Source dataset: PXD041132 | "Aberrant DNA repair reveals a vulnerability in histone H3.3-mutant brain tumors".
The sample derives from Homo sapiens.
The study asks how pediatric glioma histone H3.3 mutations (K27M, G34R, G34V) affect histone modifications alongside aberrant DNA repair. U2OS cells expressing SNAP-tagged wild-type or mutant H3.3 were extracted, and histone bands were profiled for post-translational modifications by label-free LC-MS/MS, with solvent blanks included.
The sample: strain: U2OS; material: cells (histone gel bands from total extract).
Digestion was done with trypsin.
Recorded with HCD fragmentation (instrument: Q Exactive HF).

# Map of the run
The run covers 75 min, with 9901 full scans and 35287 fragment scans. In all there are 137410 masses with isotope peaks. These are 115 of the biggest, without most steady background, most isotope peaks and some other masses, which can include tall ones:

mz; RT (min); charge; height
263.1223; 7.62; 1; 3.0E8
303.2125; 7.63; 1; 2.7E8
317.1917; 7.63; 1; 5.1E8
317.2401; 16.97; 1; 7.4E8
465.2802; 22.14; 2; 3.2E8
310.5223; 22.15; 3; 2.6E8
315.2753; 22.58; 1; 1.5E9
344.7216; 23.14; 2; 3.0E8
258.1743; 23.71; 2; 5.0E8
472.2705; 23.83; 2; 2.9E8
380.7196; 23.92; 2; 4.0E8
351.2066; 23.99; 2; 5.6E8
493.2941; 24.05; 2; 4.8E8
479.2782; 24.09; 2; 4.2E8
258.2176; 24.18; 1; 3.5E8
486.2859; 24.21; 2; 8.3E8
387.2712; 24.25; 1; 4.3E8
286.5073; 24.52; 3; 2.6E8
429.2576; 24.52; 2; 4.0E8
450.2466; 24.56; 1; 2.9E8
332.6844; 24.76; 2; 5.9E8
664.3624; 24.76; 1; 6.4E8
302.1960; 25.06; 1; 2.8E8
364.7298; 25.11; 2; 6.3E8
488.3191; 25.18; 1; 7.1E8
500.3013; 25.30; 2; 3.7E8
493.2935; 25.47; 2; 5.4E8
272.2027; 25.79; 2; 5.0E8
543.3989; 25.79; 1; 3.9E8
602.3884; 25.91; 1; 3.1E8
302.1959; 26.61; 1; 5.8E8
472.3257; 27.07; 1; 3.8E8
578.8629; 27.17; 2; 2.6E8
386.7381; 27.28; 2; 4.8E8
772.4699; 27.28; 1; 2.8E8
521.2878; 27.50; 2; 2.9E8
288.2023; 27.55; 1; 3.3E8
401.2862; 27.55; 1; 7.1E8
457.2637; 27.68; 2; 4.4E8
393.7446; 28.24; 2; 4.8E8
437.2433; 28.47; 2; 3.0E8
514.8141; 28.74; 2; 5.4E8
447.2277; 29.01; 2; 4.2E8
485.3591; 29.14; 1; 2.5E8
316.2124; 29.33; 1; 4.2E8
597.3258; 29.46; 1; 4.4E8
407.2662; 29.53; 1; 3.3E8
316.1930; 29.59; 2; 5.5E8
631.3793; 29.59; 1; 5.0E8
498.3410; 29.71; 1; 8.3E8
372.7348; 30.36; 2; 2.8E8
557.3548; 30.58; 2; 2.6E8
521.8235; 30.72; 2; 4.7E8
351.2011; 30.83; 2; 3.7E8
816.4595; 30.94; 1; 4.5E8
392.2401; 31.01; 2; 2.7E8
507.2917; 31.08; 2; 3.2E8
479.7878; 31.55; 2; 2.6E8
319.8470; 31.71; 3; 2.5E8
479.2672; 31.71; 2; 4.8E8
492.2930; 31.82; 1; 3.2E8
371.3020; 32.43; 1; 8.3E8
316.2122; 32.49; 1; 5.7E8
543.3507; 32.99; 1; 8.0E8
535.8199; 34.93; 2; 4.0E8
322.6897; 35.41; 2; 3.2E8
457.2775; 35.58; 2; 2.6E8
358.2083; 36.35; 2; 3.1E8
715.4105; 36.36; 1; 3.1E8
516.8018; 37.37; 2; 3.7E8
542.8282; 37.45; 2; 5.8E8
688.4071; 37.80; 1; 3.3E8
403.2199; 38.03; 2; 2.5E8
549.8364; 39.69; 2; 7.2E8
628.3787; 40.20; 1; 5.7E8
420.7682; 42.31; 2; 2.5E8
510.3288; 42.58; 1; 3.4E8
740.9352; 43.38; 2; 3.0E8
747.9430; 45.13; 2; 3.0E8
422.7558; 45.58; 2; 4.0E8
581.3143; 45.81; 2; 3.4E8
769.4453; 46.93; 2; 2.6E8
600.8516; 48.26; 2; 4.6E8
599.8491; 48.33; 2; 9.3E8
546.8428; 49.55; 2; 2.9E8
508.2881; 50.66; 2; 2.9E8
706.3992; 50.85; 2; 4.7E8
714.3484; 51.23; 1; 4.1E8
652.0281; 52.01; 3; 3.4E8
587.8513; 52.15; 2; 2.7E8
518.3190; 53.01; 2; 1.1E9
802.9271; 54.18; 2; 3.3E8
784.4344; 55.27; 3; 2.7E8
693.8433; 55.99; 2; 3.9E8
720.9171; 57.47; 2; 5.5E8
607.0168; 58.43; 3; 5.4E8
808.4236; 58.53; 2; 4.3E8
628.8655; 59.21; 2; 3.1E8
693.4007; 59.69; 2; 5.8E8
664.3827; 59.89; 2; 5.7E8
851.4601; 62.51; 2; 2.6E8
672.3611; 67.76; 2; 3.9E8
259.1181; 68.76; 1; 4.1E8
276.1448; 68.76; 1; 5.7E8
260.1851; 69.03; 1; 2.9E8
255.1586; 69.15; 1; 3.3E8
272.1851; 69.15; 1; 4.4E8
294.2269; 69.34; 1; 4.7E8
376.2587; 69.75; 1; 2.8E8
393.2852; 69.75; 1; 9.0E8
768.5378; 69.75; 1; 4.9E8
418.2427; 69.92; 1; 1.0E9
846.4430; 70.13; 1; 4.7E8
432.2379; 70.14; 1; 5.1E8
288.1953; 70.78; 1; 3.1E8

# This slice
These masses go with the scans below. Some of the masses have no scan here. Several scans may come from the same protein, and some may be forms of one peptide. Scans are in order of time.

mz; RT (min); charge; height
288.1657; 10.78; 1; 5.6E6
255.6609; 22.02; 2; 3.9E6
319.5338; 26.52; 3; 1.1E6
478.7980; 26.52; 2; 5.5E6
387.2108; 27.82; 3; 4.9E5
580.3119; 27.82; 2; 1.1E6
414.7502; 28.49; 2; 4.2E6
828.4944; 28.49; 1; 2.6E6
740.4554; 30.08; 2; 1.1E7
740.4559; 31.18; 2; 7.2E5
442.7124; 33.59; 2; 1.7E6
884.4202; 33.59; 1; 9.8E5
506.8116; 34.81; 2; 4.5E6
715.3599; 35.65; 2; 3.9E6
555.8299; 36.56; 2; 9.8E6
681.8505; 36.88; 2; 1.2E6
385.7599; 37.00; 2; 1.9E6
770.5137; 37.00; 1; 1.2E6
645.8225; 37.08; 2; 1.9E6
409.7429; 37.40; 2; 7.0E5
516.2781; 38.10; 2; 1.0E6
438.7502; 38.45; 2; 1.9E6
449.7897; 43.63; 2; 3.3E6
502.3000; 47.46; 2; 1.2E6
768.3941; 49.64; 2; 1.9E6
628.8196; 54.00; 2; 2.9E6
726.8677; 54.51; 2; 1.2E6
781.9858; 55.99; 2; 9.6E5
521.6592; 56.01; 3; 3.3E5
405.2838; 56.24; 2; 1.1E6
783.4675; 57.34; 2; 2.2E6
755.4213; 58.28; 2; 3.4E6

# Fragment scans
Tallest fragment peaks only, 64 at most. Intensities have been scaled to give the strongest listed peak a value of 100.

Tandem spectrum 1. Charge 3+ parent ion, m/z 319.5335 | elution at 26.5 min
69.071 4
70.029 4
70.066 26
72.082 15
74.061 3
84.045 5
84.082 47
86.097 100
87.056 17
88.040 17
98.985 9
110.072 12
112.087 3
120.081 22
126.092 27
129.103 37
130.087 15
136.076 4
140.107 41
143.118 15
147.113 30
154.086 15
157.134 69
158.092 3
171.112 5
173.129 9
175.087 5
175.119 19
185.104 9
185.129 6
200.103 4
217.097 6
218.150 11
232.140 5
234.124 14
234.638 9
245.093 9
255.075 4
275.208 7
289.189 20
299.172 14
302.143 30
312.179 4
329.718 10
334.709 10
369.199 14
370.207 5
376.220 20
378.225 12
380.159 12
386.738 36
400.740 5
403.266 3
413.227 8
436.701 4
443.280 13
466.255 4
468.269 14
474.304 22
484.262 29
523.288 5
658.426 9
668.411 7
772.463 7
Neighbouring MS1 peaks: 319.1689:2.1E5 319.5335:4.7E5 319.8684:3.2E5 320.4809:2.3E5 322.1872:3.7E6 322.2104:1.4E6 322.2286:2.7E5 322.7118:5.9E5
Fragment assignments: 74.061: y1 2+, 84.045: immonium Q-NH3, 84.082: immonium K-NH3, 86.097: immonium L/I, 87.056: immonium N, 129.103: y1-H2O, 130.087: y1-NH3, 147.113: y1, 157.134: a2, 185.129: b2, 275.208: y2, 299.172: b3, 329.718: y5 2+, 370.207: internal NK(+56.03)A, 378.225: y6-NH3 2+, 386.738: y6 2+, 403.266: y3, 443.280: y7 2+, 474.304: y4, 658.426: y5, 772.463: y6
Ranked matches:
1. AINK(+56.03)AQKK (90%)
Source protein: Histone H2B type 1-M (H2BC14, Q99879)

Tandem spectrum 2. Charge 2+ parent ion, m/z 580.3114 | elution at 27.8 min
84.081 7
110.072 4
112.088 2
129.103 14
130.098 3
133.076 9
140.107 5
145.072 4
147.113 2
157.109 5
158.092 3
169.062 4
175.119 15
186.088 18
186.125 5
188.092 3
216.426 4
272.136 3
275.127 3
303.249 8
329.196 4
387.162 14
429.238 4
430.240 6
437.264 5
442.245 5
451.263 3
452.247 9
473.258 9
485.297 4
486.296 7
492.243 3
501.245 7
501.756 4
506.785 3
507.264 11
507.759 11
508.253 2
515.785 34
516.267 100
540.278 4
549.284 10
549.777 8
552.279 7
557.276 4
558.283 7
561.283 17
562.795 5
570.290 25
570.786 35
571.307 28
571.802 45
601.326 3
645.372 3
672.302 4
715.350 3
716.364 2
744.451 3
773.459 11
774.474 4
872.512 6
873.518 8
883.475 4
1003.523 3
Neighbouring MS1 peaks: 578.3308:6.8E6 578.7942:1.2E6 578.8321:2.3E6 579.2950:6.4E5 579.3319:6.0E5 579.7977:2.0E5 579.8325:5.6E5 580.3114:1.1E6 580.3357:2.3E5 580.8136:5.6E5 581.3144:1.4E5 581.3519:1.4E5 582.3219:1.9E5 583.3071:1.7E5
Fragment assignments: 84.081: immonium K-NH3, 112.088: immonium R-NH3, 129.103: y1-H2O, 147.113: y1, 272.136: b2, 387.162: b3, 507.264: b10 2+, 557.276: b5, 571.307: parent-H2O 2+, 571.802: parent-NH3 2+, 715.350: b7, 773.459: y8, 1003.523: y10
Ranked matches:
1. RDDGLSAAARK (98%)
Source protein: Small EDRK-rich factor 2 (SERF2, P84101)

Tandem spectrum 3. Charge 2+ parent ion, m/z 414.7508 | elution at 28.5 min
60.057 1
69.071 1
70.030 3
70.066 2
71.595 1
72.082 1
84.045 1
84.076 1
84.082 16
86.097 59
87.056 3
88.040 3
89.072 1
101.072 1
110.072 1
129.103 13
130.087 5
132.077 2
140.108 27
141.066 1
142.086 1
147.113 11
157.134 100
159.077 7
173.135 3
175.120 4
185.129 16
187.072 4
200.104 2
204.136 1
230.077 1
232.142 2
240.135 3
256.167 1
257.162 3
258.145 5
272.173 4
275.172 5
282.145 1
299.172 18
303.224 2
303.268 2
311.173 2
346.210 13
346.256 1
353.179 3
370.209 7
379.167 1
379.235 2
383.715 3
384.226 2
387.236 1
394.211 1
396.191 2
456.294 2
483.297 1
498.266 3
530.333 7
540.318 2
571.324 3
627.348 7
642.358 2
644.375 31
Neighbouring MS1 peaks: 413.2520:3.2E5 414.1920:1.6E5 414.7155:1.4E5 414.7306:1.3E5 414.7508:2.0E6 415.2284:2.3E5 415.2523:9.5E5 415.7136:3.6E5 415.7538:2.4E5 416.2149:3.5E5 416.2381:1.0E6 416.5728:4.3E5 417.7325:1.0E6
Compared with scan 1, the neutral mass is about 128.09 Da lighter. Recurring here: that scan's b2, b3 and y1. Shifted by that mass, divided by the ion's charge: scan 1's y3 to 275.172 (y2 here), y4 to 346.210 (y3 here), y5 to 530.333 (y4 here), y6 to 644.375 (y5 here), y7 2+ to 379.235 (y6 2+ here).
Fragment assignments: 84.045: immonium Q-NH3, 84.082: immonium K-NH3, 86.097: immonium L/I, 87.056: immonium N, 101.072: immonium Q, 129.103: y1-H2O, 130.087: y1-NH3, 147.113: y1, 157.134: a2, 185.129: b2, 200.104: internal AQ, 256.167: internal K(+56.03)A, 257.162: y2-H2O, 258.145: y2-NH3, 275.172: y2, 282.145: b3-NH3, 299.172: b3, 346.210: y3, 370.209: internal NK(+56.03)A, 379.235: y6 2+, 384.226: internal K(+56.03)AQ, 483.297: b4, 498.266: internal NK(+56.03)AQ, 530.333: y4, 627.348: y5-NH3, 644.375: y5
Ranked matches:
1. AINK(+56.03)AQK (90%)
Source protein: Histone H2B type 1-M (H2BC14, Q99879)

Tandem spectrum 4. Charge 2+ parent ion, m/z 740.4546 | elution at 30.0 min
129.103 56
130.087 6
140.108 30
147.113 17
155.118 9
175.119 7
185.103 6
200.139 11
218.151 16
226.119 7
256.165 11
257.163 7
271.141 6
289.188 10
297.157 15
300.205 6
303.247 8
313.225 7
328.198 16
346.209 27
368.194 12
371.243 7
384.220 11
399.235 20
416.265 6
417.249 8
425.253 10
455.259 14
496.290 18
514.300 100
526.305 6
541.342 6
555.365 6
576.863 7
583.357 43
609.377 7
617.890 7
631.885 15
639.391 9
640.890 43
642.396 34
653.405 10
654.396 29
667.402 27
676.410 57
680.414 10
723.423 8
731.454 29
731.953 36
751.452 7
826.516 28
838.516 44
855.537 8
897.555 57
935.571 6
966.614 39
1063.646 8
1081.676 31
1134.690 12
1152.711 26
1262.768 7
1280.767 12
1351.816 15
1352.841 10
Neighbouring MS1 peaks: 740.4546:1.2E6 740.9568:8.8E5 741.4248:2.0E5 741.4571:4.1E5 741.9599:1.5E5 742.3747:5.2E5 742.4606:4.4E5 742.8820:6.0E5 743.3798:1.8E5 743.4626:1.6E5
Fragment assignments: 129.103: y1-H2O, 130.087: y1-NH3, 147.113: y1, 200.139: b2, 218.151: y2, 226.119: internal PAG, 257.163: b3, 271.141: internal AGAA, 289.188: y3, 297.157: internal PAGA, 300.205: a4, 328.198: b4, 346.209: y4, 368.194: internal PAGAA, 371.243: a5, 399.235: b5, 417.249: y5, 514.300: y6, 555.365: a6, 583.357: b6, 642.396: y7, 680.414: b7
Ranked matches:
1. KAGAAK(+56.03)PRKPAGAAK at M+2 (70%)
2. K(+56.03)AGAAKPRKPAGAAK at M+2 (5%)
3. other (25%)
Too few site-determining ions to place the modification firmly.
Source protein: Histone H1.3 (H1-3, P16402), if the peptide is right

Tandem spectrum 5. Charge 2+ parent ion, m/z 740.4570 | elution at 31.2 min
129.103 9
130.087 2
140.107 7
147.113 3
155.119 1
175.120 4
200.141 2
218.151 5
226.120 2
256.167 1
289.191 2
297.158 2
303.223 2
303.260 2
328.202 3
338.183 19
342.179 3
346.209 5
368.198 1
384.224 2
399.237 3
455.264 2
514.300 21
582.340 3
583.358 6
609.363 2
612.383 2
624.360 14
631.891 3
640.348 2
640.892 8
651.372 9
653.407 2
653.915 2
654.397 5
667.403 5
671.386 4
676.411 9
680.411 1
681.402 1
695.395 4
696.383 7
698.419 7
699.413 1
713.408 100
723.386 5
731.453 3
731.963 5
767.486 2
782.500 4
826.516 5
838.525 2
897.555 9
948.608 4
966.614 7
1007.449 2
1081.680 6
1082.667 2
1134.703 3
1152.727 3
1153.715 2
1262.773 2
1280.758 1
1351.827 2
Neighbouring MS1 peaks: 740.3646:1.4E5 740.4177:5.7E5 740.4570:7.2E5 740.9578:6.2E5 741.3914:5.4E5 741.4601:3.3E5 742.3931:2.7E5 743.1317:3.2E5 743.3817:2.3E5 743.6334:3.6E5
Fragment assignments: 129.103: y1-H2O, 130.087: y1-NH3, 147.113: y1, 200.141: y2-H2O, 218.151: y2, 256.167: b2, 289.191: y3, 328.202: y4-H2O, 346.209: y4, 384.224: b4, 455.264: b5, 514.300: y6, 583.358: b6, 680.411: b7
Ranked matches:
1. K(+56.03)AGAAKPRKPAGAAK at M+2 (35%)
2. other (65%)
Source protein: Histone H1.3 (H1-3, P16402), if the peptide is right

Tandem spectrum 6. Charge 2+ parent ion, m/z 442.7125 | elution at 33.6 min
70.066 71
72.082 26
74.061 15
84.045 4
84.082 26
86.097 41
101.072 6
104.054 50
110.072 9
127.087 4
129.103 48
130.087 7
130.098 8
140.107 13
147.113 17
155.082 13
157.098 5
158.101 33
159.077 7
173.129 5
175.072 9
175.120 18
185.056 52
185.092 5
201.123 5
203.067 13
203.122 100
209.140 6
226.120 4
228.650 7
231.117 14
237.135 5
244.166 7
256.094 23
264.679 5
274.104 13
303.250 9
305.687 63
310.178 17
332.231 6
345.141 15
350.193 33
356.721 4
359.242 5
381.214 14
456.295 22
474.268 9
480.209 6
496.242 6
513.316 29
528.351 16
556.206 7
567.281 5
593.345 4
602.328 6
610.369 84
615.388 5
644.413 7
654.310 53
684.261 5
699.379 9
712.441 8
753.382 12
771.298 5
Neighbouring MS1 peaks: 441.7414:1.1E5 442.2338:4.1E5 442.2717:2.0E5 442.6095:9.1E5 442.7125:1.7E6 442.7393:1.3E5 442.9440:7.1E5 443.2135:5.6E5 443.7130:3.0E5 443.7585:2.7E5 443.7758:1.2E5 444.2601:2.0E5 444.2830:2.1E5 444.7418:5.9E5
Fragment assignments: 72.082: immonium V, 84.082: immonium K-NH3, 104.054: immonium M, 129.103: y1-H2O, 130.087: y1-NH3, 147.113: y1, 203.122: a2, 231.117: b2, 310.178: y2, 345.141: internal SADA, 381.214: y3, 496.242: y4, 567.281: y5, 654.310: y6, 753.382: y7
Ranked matches:
1. MVSADAYK (99%)
Source protein: 2',3'-cyclic-nucleotide 3'-phosphodiesterase (CNP, P09543)
Probable second peptide in the scan: DSAPGPALR/2 at m/z 442.23, with 175.120: y1, 203.067: b2, 274.104: b3, 359.242: y3, 456.295: y4, 513.316: y5, 610.369: y6

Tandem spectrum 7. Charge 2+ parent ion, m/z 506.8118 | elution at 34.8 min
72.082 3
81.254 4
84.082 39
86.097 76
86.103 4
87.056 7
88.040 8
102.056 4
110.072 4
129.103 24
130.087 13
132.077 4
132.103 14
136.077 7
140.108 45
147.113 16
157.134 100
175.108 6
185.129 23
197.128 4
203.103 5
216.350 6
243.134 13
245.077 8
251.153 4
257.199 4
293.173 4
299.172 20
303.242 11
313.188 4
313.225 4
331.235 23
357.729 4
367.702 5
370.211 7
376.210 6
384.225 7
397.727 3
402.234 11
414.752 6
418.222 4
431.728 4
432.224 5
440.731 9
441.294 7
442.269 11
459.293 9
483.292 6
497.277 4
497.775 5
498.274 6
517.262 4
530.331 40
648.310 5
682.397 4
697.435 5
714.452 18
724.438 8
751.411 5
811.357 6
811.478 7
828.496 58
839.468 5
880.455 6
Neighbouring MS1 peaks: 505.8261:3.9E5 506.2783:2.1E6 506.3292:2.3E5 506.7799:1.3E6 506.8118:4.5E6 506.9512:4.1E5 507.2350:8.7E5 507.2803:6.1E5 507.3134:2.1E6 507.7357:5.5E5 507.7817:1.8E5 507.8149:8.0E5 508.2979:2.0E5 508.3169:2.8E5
Compared with scan 1, the neutral mass is about 56.03 Da heavier. Shared peaks include that scan's b2, b3 and y1. Moved by the same mass, divided by the ion's charge: that scan's y2 to 331.235, y3 to 459.293, y4 to 530.331, y5 to 714.452, y5 2+ to 357.729.
Fragment assignments: 84.082: immonium K-NH3, 86.097: immonium L/I, 87.056: immonium N, 129.103: y1-H2O, 130.087: y1-NH3, 147.113: y1, 157.134: a2, 185.129: b2, 299.172: b3, 313.188: internal QK(+56.03), 313.225: y2-H2O, 331.235: y2, 357.729: y5 2+, 370.211: internal NK(+56.03)A, 384.225: internal K(+56.03)AQ, 414.752: y6 2+, 442.269: y3-NH3, 459.293: y3, 483.292: b4, 530.331: y4, 682.397: b6, 714.452: y5, 828.496: y6
Ranked matches:
1. AINK(+56.03)AQK(+56.03)K (90%)
Source protein: Histone H2B type 1-M (H2BC14, Q99879)

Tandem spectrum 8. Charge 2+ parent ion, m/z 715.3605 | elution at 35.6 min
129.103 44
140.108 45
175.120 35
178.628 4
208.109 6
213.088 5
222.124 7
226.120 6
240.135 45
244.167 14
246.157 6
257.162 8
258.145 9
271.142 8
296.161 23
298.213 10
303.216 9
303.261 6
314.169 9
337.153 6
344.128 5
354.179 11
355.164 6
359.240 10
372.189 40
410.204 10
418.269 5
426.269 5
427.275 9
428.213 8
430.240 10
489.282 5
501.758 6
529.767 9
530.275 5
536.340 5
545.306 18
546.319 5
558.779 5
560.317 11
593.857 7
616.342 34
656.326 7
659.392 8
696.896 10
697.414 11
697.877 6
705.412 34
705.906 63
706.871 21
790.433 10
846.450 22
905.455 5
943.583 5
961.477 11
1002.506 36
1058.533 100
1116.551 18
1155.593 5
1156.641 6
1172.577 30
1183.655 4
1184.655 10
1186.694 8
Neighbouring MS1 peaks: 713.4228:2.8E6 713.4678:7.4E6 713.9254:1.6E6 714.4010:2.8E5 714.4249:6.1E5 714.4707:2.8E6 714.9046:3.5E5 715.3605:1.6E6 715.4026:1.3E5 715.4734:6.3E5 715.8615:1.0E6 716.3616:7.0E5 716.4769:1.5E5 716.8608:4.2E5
Fragment assignments: none made
Ranked matches: no confident match

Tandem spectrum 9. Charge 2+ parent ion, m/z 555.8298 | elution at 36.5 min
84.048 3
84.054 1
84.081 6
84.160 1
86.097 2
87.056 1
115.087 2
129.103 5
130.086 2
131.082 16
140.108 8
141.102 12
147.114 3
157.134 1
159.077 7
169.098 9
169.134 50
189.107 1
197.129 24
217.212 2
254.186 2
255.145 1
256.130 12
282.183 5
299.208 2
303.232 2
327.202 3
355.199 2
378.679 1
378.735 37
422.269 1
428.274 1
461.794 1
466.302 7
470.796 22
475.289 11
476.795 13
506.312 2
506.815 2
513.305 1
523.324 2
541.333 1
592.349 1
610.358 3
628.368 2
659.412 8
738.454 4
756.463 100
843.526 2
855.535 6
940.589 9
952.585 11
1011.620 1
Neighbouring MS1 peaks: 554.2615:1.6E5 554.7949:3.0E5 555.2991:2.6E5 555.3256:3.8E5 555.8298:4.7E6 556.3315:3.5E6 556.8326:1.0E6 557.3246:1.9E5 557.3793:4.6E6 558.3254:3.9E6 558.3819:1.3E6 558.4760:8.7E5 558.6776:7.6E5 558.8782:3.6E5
Fragment assignments: 84.081: immonium K-NH3, 129.103: y1-H2O, 130.086: y1-NH3, 131.082: a2, 141.102: internal AP-CO, 147.114: y1, 159.077: b2, 169.098: internal AP, 169.134: internal PV-CO, 197.129: internal PV, 254.186: internal PK(+56.03)-CO, 256.130: b3, 282.183: internal PK(+56.03), 327.202: a4, 355.199: b4, 378.735: y6 2+, 428.274: y7 2+, 466.302: internal PK(+56.03)K(+56.03), 475.289: y4, 476.795: y8 2+, 513.305: internal K(+56.03)K(+56.03)GS, 523.324: internal PK(+56.03)K(+56.03)G, 610.358: internal PK(+56.03)K(+56.03)GS, 659.412: y5, 738.454: y6-H2O, 756.463: y6, 855.535: y7, 952.585: y8
Ranked matches:
1. SAPVPK(+56.03)K(+56.03)GSK (90%)
Source protein: Histone H2B type 1-M (H2BC14, Q99879)

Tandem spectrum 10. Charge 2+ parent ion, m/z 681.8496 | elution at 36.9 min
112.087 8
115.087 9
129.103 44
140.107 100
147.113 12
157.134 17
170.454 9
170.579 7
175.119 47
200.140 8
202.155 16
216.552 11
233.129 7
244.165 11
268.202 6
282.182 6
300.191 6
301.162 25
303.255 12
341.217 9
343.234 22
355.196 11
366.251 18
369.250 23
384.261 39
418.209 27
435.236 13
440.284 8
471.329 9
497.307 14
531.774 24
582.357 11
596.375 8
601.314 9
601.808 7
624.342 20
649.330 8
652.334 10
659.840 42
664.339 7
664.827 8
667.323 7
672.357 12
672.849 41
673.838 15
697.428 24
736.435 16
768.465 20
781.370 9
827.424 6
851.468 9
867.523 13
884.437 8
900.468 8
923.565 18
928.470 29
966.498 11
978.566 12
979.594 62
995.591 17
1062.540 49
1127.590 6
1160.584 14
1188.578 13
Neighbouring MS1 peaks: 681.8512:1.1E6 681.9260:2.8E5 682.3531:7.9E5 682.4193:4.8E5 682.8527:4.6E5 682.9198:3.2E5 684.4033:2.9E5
Fragment assignments: 112.087: immonium R-NH3, 175.119: y1, 301.162: b3, 418.209: y3-NH3, 435.236: y3, 531.774: y8 2+, 601.314: y9-NH3 2+, 667.323: y5, 672.849: parent-H2O 2+, 781.370: y6, 827.424: b7, 900.468: a8, 928.470: b8, 1062.540: y8, 1160.584: a10, 1188.578: b10
Ranked matches:
1. GSRPK(+56.03)NMTPYR (90%)
Source protein: Dystroglycan 1 (DAG1, Q14118)

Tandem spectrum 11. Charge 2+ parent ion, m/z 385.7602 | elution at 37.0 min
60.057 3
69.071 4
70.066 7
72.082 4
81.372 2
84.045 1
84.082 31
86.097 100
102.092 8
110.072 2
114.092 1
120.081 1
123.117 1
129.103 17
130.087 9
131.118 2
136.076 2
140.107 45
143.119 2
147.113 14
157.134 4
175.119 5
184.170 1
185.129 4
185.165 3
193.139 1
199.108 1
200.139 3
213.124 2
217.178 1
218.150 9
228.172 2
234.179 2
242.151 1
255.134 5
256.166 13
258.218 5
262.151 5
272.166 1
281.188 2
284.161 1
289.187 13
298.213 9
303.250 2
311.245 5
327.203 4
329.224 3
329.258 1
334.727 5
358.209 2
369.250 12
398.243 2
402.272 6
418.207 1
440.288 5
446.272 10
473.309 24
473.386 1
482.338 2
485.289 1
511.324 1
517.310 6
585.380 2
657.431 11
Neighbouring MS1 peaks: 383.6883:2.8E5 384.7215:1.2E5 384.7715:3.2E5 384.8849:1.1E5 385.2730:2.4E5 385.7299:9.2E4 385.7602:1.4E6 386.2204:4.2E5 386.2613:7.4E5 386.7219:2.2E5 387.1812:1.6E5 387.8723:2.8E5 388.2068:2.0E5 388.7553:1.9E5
Fragment assignments: 84.082: immonium K-NH3, 86.097: immonium L/I, 129.103: y1-H2O, 130.087: y1-NH3, 147.113: y1, 157.134: internal AI-CO, 185.129: internal AI, 200.139: y2-H2O, 218.150: y2, 228.172: internal K(+56.03)A-CO, 256.166: internal K(+56.03)A, 281.188: b2-NH3, 289.187: y3, 298.213: b2, 327.203: internal AIAA, 369.250: b3, 402.272: y4, 440.288: internal K(+56.03)AIA, 473.309: y5, 482.338: b4, 657.431: y6
Ranked matches:
1. IK(+56.03)AIAAK (90%)
Source protein: Aldo-keto reductase family 1 member B1 (AKR1B1, P15121)

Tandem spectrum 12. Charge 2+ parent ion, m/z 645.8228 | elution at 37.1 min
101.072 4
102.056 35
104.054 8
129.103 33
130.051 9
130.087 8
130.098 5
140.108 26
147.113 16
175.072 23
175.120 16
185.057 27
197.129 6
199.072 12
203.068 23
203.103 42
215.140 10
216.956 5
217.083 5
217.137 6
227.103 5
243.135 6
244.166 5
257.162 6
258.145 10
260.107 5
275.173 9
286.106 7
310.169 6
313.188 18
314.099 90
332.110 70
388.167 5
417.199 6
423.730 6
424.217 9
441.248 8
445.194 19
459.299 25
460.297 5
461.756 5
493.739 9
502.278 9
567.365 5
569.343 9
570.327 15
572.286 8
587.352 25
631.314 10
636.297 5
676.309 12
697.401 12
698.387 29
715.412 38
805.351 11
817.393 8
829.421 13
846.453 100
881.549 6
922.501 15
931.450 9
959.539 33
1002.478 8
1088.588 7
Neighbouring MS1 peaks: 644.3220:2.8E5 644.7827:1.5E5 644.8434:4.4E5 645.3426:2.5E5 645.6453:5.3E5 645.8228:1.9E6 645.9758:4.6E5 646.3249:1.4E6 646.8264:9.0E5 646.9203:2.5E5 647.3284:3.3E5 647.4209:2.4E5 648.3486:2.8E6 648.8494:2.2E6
Fragment assignments: 101.072: immonium Q, 102.056: immonium E, 104.054: immonium M, 129.103: y1-H2O, 130.087: y1-NH3, 147.113: y1, 175.072: a2, 185.057: b2-H2O, 199.072: internal SE-H2O, 203.068: b2, 215.140: internal EI-CO, 217.083: internal SE, 243.135: internal EI, 257.162: y2-H2O, 258.145: y2-NH3, 260.107: internal MQ, 275.173: y2, 313.188: internal QK(+56.03), 314.099: b3-H2O, 332.110: b3, 388.167: internal MQQ, 417.199: a4, 423.730: y6 2+, 441.248: internal QQK(+56.03), 445.194: b4, 459.299: y3, 569.343: y4-H2O, 570.327: y4-NH3, 572.286: internal MQQK(+56.03), 587.352: y4, 698.387: y5-NH3, 715.412: y5, 829.421: y6-NH3, 846.453: y6, 959.539: y7, 1088.588: y8
Ranked matches:
1. DSEIMQQK(+56.03)QK (90%)
Source protein: Small EDRK-rich factor 2 (SERF2, P84101)

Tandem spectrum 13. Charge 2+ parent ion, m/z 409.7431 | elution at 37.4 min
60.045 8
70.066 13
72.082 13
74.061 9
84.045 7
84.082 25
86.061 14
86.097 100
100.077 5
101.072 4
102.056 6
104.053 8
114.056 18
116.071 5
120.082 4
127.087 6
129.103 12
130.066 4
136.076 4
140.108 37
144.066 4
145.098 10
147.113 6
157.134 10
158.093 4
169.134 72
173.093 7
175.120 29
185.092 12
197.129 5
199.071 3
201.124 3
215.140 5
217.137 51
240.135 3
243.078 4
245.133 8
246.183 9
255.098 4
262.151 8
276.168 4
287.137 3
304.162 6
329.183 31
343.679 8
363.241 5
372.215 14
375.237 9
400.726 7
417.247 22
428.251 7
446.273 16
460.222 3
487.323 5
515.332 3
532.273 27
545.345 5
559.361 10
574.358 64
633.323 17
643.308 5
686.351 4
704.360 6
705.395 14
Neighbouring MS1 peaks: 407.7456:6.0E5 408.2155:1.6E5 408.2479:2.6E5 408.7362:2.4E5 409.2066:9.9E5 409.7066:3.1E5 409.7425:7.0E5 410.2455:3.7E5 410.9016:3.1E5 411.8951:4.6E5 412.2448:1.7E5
Fragment assignments: 60.045: immonium S, 72.082: immonium V, 84.082: immonium K-NH3, 86.097: immonium L/I, 104.053: immonium M, 129.103: y1-H2O, 147.113: y1, 217.137: a2, 245.133: b2, 246.183: y2, 329.183: internal SGK(+56.03), 428.251: internal SGK(+56.03)V, 460.222: internal MSGK(+56.03), 487.323: y4, 574.358: y5, 705.395: y6
Ranked matches:
1. LMSGK(+56.03)VK (90%)
Source protein: Heterogeneous nuclear ribonucleoprotein R (HNRNPR, O43390) (or a close relative)

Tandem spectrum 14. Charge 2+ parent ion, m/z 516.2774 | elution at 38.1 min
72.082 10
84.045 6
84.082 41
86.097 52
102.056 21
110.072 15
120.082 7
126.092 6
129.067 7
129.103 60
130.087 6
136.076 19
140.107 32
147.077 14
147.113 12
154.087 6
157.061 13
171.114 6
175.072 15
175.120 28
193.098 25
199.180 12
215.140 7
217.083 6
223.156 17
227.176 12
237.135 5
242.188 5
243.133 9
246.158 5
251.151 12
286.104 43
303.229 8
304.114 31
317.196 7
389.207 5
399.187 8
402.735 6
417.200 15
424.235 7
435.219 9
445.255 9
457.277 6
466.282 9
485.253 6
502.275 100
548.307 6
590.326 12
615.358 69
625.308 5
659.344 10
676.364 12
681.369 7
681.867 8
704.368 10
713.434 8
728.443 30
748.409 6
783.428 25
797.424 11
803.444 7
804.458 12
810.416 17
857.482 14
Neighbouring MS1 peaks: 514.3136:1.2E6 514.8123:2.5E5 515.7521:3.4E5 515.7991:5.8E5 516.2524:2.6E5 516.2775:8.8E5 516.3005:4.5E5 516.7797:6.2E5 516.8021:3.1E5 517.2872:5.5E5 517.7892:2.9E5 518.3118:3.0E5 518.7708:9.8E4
Fragment assignments: 84.045: immonium E-H2O, 86.097: immonium L/I, 102.056: immonium E, 147.077: a2, 157.061: b2-H2O, 171.114: internal LG, 175.072: b2, 175.120: y1, 199.180: internal LL-CO, 215.140: internal EL-CO, 217.083: internal SE, 227.176: internal LL, 243.133: internal EL, 246.158: y2, 286.104: b3-H2O, 304.114: b3, 317.196: y3, 389.207: a4, 399.187: b4-H2O, 417.200: b4, 445.255: y4, 485.253: y5-NH3, 502.275: y5, 615.358: y6, 728.443: y7, 857.482: y8
Ranked matches:
1. SSELLGQAAR (99%)
Source protein: BLOC-1-related complex subunit 7 (BORCS7, Q96B45)

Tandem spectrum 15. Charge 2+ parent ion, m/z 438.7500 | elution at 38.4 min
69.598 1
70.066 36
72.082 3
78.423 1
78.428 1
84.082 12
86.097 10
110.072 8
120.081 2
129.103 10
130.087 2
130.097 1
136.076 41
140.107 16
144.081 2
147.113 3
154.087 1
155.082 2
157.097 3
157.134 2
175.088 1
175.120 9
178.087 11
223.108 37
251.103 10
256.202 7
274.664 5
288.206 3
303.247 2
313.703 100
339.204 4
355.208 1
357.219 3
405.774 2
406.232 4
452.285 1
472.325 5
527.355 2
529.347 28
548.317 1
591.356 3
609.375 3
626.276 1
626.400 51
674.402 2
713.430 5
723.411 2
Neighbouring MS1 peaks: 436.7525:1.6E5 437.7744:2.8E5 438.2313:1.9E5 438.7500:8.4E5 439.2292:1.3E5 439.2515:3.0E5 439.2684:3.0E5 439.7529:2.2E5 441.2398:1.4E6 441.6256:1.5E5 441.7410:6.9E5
Fragment assignments: 70.066: immonium P, 86.097: immonium L/I, 136.076: immonium Y, 155.082: internal PG, 175.120: y1, 223.108: a2, 251.103: b2, 288.206: y2, 313.703: y5 2+, 339.204: internal PGK(+56.03), 357.219: y6 2+, 452.285: internal PGK(+56.03)L, 472.325: y3, 529.347: y4, 609.375: y5-NH3, 626.400: y5, 713.430: y6
Ranked matches:
1. YSPGK(+56.03)LR (90%)
Source protein: Matrix-remodeling-associated protein 7 (MXRA7, P84157)

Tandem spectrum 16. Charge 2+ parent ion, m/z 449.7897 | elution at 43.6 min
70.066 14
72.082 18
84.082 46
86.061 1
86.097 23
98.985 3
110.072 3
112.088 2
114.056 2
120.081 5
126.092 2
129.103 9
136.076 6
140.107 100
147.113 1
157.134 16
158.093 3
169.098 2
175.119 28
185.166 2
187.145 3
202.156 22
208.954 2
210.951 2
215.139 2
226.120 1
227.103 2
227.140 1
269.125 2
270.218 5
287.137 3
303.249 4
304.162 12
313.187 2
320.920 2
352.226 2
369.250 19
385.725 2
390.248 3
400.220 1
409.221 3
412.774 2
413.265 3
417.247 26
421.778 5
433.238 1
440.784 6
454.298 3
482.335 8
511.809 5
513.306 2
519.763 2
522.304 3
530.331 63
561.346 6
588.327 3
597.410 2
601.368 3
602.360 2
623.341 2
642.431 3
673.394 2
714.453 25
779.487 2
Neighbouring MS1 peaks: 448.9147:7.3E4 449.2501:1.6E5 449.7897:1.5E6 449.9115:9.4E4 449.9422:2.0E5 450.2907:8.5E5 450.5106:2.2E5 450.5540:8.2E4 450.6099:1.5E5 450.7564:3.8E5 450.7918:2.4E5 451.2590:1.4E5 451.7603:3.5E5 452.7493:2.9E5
Fragment assignments: 86.097: immonium L/I, 112.088: immonium R-NH3, 158.093: y1-NH3, 175.119: y1, 270.218: a2, 287.137: y2-NH3, 304.162: y2, 352.226: b3-NH3, 369.250: b3, 400.220: y3-NH3, 417.247: y3, 440.784: parent-H2O 2+, 482.335: b4, 513.306: y4-NH3, 530.331: y4, 601.368: y5
Ranked matches:
1. IK(+56.03)ALLER (85%)
2. other (15%)
Source protein: Heterogeneous nuclear ribonucleoprotein R (HNRNPR, O43390) (or a close relative)

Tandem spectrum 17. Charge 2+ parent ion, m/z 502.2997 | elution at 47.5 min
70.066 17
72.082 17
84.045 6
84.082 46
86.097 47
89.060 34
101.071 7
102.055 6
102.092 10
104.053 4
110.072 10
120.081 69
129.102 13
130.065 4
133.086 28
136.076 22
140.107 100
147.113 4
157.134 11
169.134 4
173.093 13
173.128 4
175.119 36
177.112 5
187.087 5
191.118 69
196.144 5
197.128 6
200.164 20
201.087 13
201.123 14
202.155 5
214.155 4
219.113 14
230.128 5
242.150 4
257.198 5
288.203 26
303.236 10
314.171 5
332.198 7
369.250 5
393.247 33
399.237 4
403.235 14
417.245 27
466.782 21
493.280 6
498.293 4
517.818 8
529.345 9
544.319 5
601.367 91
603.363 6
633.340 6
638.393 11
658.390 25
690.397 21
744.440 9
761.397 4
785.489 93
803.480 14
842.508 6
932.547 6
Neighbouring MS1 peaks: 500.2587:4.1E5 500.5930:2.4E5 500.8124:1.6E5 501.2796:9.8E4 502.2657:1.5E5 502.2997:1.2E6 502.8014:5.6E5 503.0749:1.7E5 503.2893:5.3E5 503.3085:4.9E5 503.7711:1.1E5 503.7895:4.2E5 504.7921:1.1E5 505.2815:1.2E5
Fragment assignments: 84.045: immonium E-H2O, 86.097: immonium L/I, 102.055: immonium E, 120.081: immonium F, 175.119: y1, 191.118: a2, 219.113: b2, 288.203: y2, 314.171: internal K(+56.03)E, 332.198: internal FK(+56.03), 369.250: internal K(+56.03)K(+56.03), 393.247: y5 2+, 399.237: y3-H2O, 403.235: b3, 417.245: y3, 466.782: y6 2+, 498.293: internal K(+56.03)K(+56.03)E, 601.367: y4, 785.489: y5
Ranked matches:
1. AFK(+56.03)K(+56.03)ELR (90%)
Source protein: 2',3'-cyclic-nucleotide 3'-phosphodiesterase (CNP, P09543)

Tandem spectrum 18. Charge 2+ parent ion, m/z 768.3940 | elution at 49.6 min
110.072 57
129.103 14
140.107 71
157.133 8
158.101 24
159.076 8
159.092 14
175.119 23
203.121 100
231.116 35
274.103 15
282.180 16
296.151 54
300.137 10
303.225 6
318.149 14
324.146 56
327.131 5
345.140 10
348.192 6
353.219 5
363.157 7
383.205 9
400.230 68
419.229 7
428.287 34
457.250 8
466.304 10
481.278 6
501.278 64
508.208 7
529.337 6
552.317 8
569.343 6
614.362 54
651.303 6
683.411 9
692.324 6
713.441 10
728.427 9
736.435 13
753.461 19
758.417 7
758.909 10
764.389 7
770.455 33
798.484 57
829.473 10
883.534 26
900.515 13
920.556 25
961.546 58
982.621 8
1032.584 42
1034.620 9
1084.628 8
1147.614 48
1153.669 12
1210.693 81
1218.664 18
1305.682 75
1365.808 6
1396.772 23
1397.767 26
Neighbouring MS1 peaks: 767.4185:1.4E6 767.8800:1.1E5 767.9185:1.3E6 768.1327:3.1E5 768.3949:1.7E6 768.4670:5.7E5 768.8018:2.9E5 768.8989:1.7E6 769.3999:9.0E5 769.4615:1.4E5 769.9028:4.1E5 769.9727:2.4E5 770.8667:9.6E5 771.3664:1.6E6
Compared with scan 6, the neutral mass is about 651.36 Da heavier. Shared peaks include scan 6's b2. Moved by the same mass: that scan's y1 to 798.484 (y7 here), y2 to 961.546 (y8 here), y3 to 1032.584 (y9 here), y4 to 1147.614 (y10 here), y6 to 1305.682 (y12 here).
Fragment assignments: 159.076: internal SA, 175.119: y1, 203.121: a2, 231.116: b2, 274.103: internal SAD, 300.137: b3-H2O, 318.149: b3, 345.140: internal SADA, 348.192: internal YK(+56.03), 383.205: y4-NH3, 400.230: y4, 419.229: internal AYK(+56.03), 481.278: y8 2+, 501.278: y5, 614.362: y6, 798.484: y7, 961.546: y8, 1032.584: y9, 1147.614: y10, 1305.682: y12
Ranked matches:
1. MVSADAYK(+56.03)ITPGAR (90%)
Source protein: 2',3'-cyclic-nucleotide 3'-phosphodiesterase (CNP, P09543)

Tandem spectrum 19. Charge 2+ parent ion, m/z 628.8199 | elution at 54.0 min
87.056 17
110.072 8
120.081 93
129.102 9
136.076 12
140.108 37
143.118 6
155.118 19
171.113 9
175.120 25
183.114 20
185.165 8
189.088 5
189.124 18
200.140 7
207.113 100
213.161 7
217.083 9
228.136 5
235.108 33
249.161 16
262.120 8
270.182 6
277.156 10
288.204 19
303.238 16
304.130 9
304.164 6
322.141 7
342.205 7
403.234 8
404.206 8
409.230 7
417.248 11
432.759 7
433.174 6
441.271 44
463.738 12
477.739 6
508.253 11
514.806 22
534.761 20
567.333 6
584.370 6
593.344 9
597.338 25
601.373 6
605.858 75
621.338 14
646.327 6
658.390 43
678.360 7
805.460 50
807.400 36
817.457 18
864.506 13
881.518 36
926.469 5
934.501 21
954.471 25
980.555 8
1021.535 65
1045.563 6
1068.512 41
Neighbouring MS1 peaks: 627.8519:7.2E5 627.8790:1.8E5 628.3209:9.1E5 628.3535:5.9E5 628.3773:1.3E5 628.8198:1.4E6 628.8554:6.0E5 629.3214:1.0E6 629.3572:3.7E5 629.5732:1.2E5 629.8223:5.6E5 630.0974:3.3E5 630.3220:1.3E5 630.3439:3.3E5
Fragment assignments: 120.081: immonium F, 175.120: y1, 207.113: a2, 235.108: b2, 304.130: b3-H2O, 304.164: y2, 322.141: b3, 403.234: y6 2+, 417.248: y3, 433.174: b4-H2O, 601.373: y4, 658.390: y5, 805.460: y6, 934.501: y7, 1021.535: y8
Ranked matches:
1. SFSEFGK(+56.03)LER at M+1 (90%)
Source protein: Heterogeneous nuclear ribonucleoprotein R (HNRNPR, O43390)

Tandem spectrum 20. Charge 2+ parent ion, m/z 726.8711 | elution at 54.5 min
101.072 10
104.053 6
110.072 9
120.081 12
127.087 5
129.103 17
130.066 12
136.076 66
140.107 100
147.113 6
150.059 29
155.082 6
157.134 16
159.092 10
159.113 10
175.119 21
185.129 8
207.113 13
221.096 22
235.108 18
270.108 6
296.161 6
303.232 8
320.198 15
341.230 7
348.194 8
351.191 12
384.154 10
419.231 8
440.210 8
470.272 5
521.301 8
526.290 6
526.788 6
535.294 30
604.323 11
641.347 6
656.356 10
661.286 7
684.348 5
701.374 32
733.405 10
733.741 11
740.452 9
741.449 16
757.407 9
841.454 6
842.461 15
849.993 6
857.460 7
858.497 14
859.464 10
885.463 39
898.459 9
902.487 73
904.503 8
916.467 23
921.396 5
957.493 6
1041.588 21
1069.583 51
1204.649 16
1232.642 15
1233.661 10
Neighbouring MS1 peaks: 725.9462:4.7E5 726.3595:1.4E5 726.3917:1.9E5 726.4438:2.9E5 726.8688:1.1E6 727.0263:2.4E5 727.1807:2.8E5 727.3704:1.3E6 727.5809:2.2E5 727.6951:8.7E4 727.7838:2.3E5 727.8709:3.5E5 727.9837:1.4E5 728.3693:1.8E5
Fragment assignments: 101.072: immonium Q, 104.053: immonium M, 136.076: immonium Y, 150.059: y1, 157.134: a2, 159.092: immonium W, 185.129: b2, 221.096: y2, 341.230: b3, 384.154: y3, 419.231: internal K(+56.03)YA, 470.272: b4, 526.290: b8-H2O 2+, 526.788: b8-NH3 2+, 535.294: b8 2+, 656.356: b5, 757.407: b6, 857.460: a7, 885.463: b7, 1041.588: a8, 1069.583: b8, 1204.649: a9, 1232.642: b9
Ranked matches:
1. IAREWTQK(+56.03)YAM (85%)
2. LAREWTQK(+56.03)YAM (5%)
Leucine and isoleucine cannot be told apart here.
Source protein: Ubiquitin-conjugating enzyme E2 D2 (UBE2D2, P62837) (or a close relative)

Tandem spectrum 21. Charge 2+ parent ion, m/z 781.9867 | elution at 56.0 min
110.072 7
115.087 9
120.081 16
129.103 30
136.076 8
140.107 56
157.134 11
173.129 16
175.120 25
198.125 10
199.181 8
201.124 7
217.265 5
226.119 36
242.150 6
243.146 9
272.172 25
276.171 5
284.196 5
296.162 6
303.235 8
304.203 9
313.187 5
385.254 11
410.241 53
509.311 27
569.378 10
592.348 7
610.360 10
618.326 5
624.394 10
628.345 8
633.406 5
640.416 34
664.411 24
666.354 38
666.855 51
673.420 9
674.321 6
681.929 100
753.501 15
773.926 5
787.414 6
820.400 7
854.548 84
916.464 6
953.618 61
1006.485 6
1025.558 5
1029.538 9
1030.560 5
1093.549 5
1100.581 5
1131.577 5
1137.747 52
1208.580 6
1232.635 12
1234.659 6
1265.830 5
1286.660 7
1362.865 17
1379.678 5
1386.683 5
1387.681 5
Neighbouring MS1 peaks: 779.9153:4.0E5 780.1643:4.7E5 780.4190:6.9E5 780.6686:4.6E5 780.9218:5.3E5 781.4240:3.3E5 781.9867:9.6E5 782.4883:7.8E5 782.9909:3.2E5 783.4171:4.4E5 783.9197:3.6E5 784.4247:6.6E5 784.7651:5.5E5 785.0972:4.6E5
Fragment assignments: 173.129: a2, 175.120: y1, 198.125: internal PQ-CO, 201.124: b2, 226.119: internal PQ, 272.172: y2, 284.196: internal K(+56.03)V, 313.187: internal QK(+56.03), 385.254: y3, 410.241: internal PQK(+56.03), 509.311: internal VPQK(+56.03), 569.378: y4, 592.348: b5-H2O, 610.360: b5, 624.394: y10-H2O 2+, 633.406: y10 2+, 640.416: y5, 673.420: y11-NH3 2+, 681.929: y11 2+, 753.501: y6, 854.548: y7, 953.618: y8, 1137.747: y9
Ranked matches:
1. TVPQK(+56.03)VTIAK(+56.03)IPR (90%)
Source protein: Density-regulated protein (DENR, O43583)

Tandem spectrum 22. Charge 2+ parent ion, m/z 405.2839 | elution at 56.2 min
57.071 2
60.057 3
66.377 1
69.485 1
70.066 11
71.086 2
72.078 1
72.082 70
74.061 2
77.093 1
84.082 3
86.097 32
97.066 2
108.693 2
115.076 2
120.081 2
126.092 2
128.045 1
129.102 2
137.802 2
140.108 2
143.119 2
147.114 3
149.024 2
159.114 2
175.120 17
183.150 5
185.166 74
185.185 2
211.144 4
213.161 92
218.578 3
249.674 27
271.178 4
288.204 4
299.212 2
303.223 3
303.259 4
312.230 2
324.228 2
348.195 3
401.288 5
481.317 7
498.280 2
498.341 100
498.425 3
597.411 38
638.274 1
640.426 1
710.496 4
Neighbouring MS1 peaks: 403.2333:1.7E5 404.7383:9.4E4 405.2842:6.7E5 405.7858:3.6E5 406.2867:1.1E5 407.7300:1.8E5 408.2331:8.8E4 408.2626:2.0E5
Fragment assignments: 70.066: immonium P, 72.082: immonium V, 86.097: immonium L/I, 175.120: y1, 183.150: internal PL-CO, 185.166: a2, 211.144: internal PL, 213.161: b2, 249.674: y4 2+, 271.178: y2-NH3, 288.204: y2, 299.212: y5 2+, 312.230: b3, 324.228: internal PLL, 401.288: y3, 481.317: y4-NH3, 498.341: y4, 597.411: y5, 710.496: y6
Ranked matches:
1. VLVPLLR (99%)
Source protein: Glucose-fructose oxidoreductase domain-containing protein 2 (GFOD2, Q3B7J2) (or a close relative)

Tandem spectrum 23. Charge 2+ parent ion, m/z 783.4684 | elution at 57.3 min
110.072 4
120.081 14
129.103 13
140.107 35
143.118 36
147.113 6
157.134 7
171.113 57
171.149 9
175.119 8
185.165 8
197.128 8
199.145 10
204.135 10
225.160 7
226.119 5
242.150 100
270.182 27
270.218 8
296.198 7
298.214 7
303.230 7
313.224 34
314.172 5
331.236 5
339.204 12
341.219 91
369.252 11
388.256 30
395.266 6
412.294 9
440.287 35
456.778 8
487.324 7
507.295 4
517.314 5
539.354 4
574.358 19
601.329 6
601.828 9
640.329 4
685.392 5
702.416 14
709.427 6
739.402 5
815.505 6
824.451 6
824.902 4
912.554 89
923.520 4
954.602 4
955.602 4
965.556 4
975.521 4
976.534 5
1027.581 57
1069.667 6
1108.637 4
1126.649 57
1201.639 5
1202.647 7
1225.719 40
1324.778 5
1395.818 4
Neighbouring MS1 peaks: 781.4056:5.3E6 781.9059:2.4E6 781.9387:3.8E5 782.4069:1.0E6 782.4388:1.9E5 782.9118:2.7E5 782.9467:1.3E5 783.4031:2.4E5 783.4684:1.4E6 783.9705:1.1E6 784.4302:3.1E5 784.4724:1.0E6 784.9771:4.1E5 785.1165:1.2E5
Fragment assignments: 129.103: y1-H2O, 143.118: a2, 147.113: y1, 171.113: b2, 171.149: internal VV-CO, 199.145: internal VV, 204.135: y2, 242.150: b3, 270.182: internal VAV, 298.214: internal VVV, 313.224: a4, 314.172: internal VVD, 339.204: internal PIQ, 341.219: b4, 369.252: internal VAVV, 388.256: y3, 412.294: a5, 440.287: b5, 456.778: y8 2+, 487.324: y4, 539.354: b6, 574.358: y5, 685.392: y6-NH3, 702.416: y6, 709.427: internal PIQSVK(+56.03), 815.505: y7, 912.554: y8, 1027.581: y9, 1108.637: y10-H2O, 1126.649: y10, 1225.719: y11, 1324.778: y12, 1395.818: y13
Ranked matches:
1. AVAVVVDPIQSVK(+56.03)GK (90%)
Source protein: 26S proteasome non-ATPase regulatory subunit 14 (PSMD14, O00487)

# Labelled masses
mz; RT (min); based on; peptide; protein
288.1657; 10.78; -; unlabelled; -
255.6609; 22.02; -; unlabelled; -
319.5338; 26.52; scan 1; AINK(+56.03)AQKK; H2BC14
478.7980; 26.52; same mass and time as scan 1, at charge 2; AINK(+56.03)AQKK; H2BC14
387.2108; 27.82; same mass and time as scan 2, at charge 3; RDDGLSAAARK; SERF2
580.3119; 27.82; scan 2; RDDGLSAAARK; SERF2
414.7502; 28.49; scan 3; AINK(+56.03)AQK; H2BC14
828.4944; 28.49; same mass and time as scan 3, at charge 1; AINK(+56.03)AQK; H2BC14
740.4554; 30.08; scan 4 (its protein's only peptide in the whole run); KAGAAK(+56.03)PRKPAGAAK at M+2 (uncertain); H1-3, if the peptide is right (rests on one peptide)
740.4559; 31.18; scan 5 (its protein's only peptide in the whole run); K(+56.03)AGAAKPRKPAGAAK at M+2 (only a guess); H1-3, if the peptide is right (rests on one peptide)
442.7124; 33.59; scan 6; MVSADAYK; CNP
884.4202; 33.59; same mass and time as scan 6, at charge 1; MVSADAYK; CNP
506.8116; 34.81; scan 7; AINK(+56.03)AQK(+56.03)K; H2BC14
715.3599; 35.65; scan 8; unlabelled; -
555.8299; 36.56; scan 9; SAPVPK(+56.03)K(+56.03)GSK; H2BC14
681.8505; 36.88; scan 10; GSRPK(+56.03)NMTPYR; DAG1
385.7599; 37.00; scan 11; IK(+56.03)AIAAK; AKR1B1
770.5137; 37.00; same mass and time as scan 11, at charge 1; IK(+56.03)AIAAK; AKR1B1
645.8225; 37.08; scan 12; DSEIMQQK(+56.03)QK; SERF2
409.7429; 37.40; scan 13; LMSGK(+56.03)VK; HNRNPR (or a close relative)
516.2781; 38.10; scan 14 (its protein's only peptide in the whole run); SSELLGQAAR; BORCS7 (rests on one peptide)
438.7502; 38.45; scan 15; YSPGK(+56.03)LR; MXRA7
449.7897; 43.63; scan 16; IK(+56.03)ALLER; HNRNPR (or a close relative)
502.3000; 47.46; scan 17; AFK(+56.03)K(+56.03)ELR; CNP
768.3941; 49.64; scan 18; MVSADAYK(+56.03)ITPGAR; CNP
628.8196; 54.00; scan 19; SFSEFGK(+56.03)LER at M+1; HNRNPR
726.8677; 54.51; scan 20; IAREWTQK(+56.03)YAM; UBE2D2 (or a close relative)
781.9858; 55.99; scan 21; TVPQK(+56.03)VTIAK(+56.03)IPR; DENR
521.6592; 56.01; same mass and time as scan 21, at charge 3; TVPQK(+56.03)VTIAK(+56.03)IPR; DENR
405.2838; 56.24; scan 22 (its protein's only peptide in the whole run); VLVPLLR; GFOD2 (or a close relative) (rests on one peptide)
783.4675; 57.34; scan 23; AVAVVVDPIQSVK(+56.03)GK; PSMD14
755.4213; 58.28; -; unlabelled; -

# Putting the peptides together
- Scans 1, 3, 7 and 9: 3 peptides of Histone H2B type 1-M (H2BC14, Q99879). These scans cover residues 7-16 and 18-25 of its 126 residues.
- Scans 2 and 12: 2 peptides of Small EDRK-rich factor 2 (SERF2, P84101). These scans cover residues 27-37 and 40-49 of its 59 residues.
- Scans 6, 17 and 18: 3 peptides of 2',3'-cyclic-nucleotide 3'-phosphodiesterase (CNP, P09543). These scans cover residues 80-93 and 218-224 of its 421 residues.
- Scans 13, 16 and 19: 3 peptides of Heterogeneous nuclear ribonucleoprotein R (HNRNPR, O43390). These scans cover residues 127-133, 309-315 and 360-369 of its 633 residues. 2 of the peptides could also come from a close relative.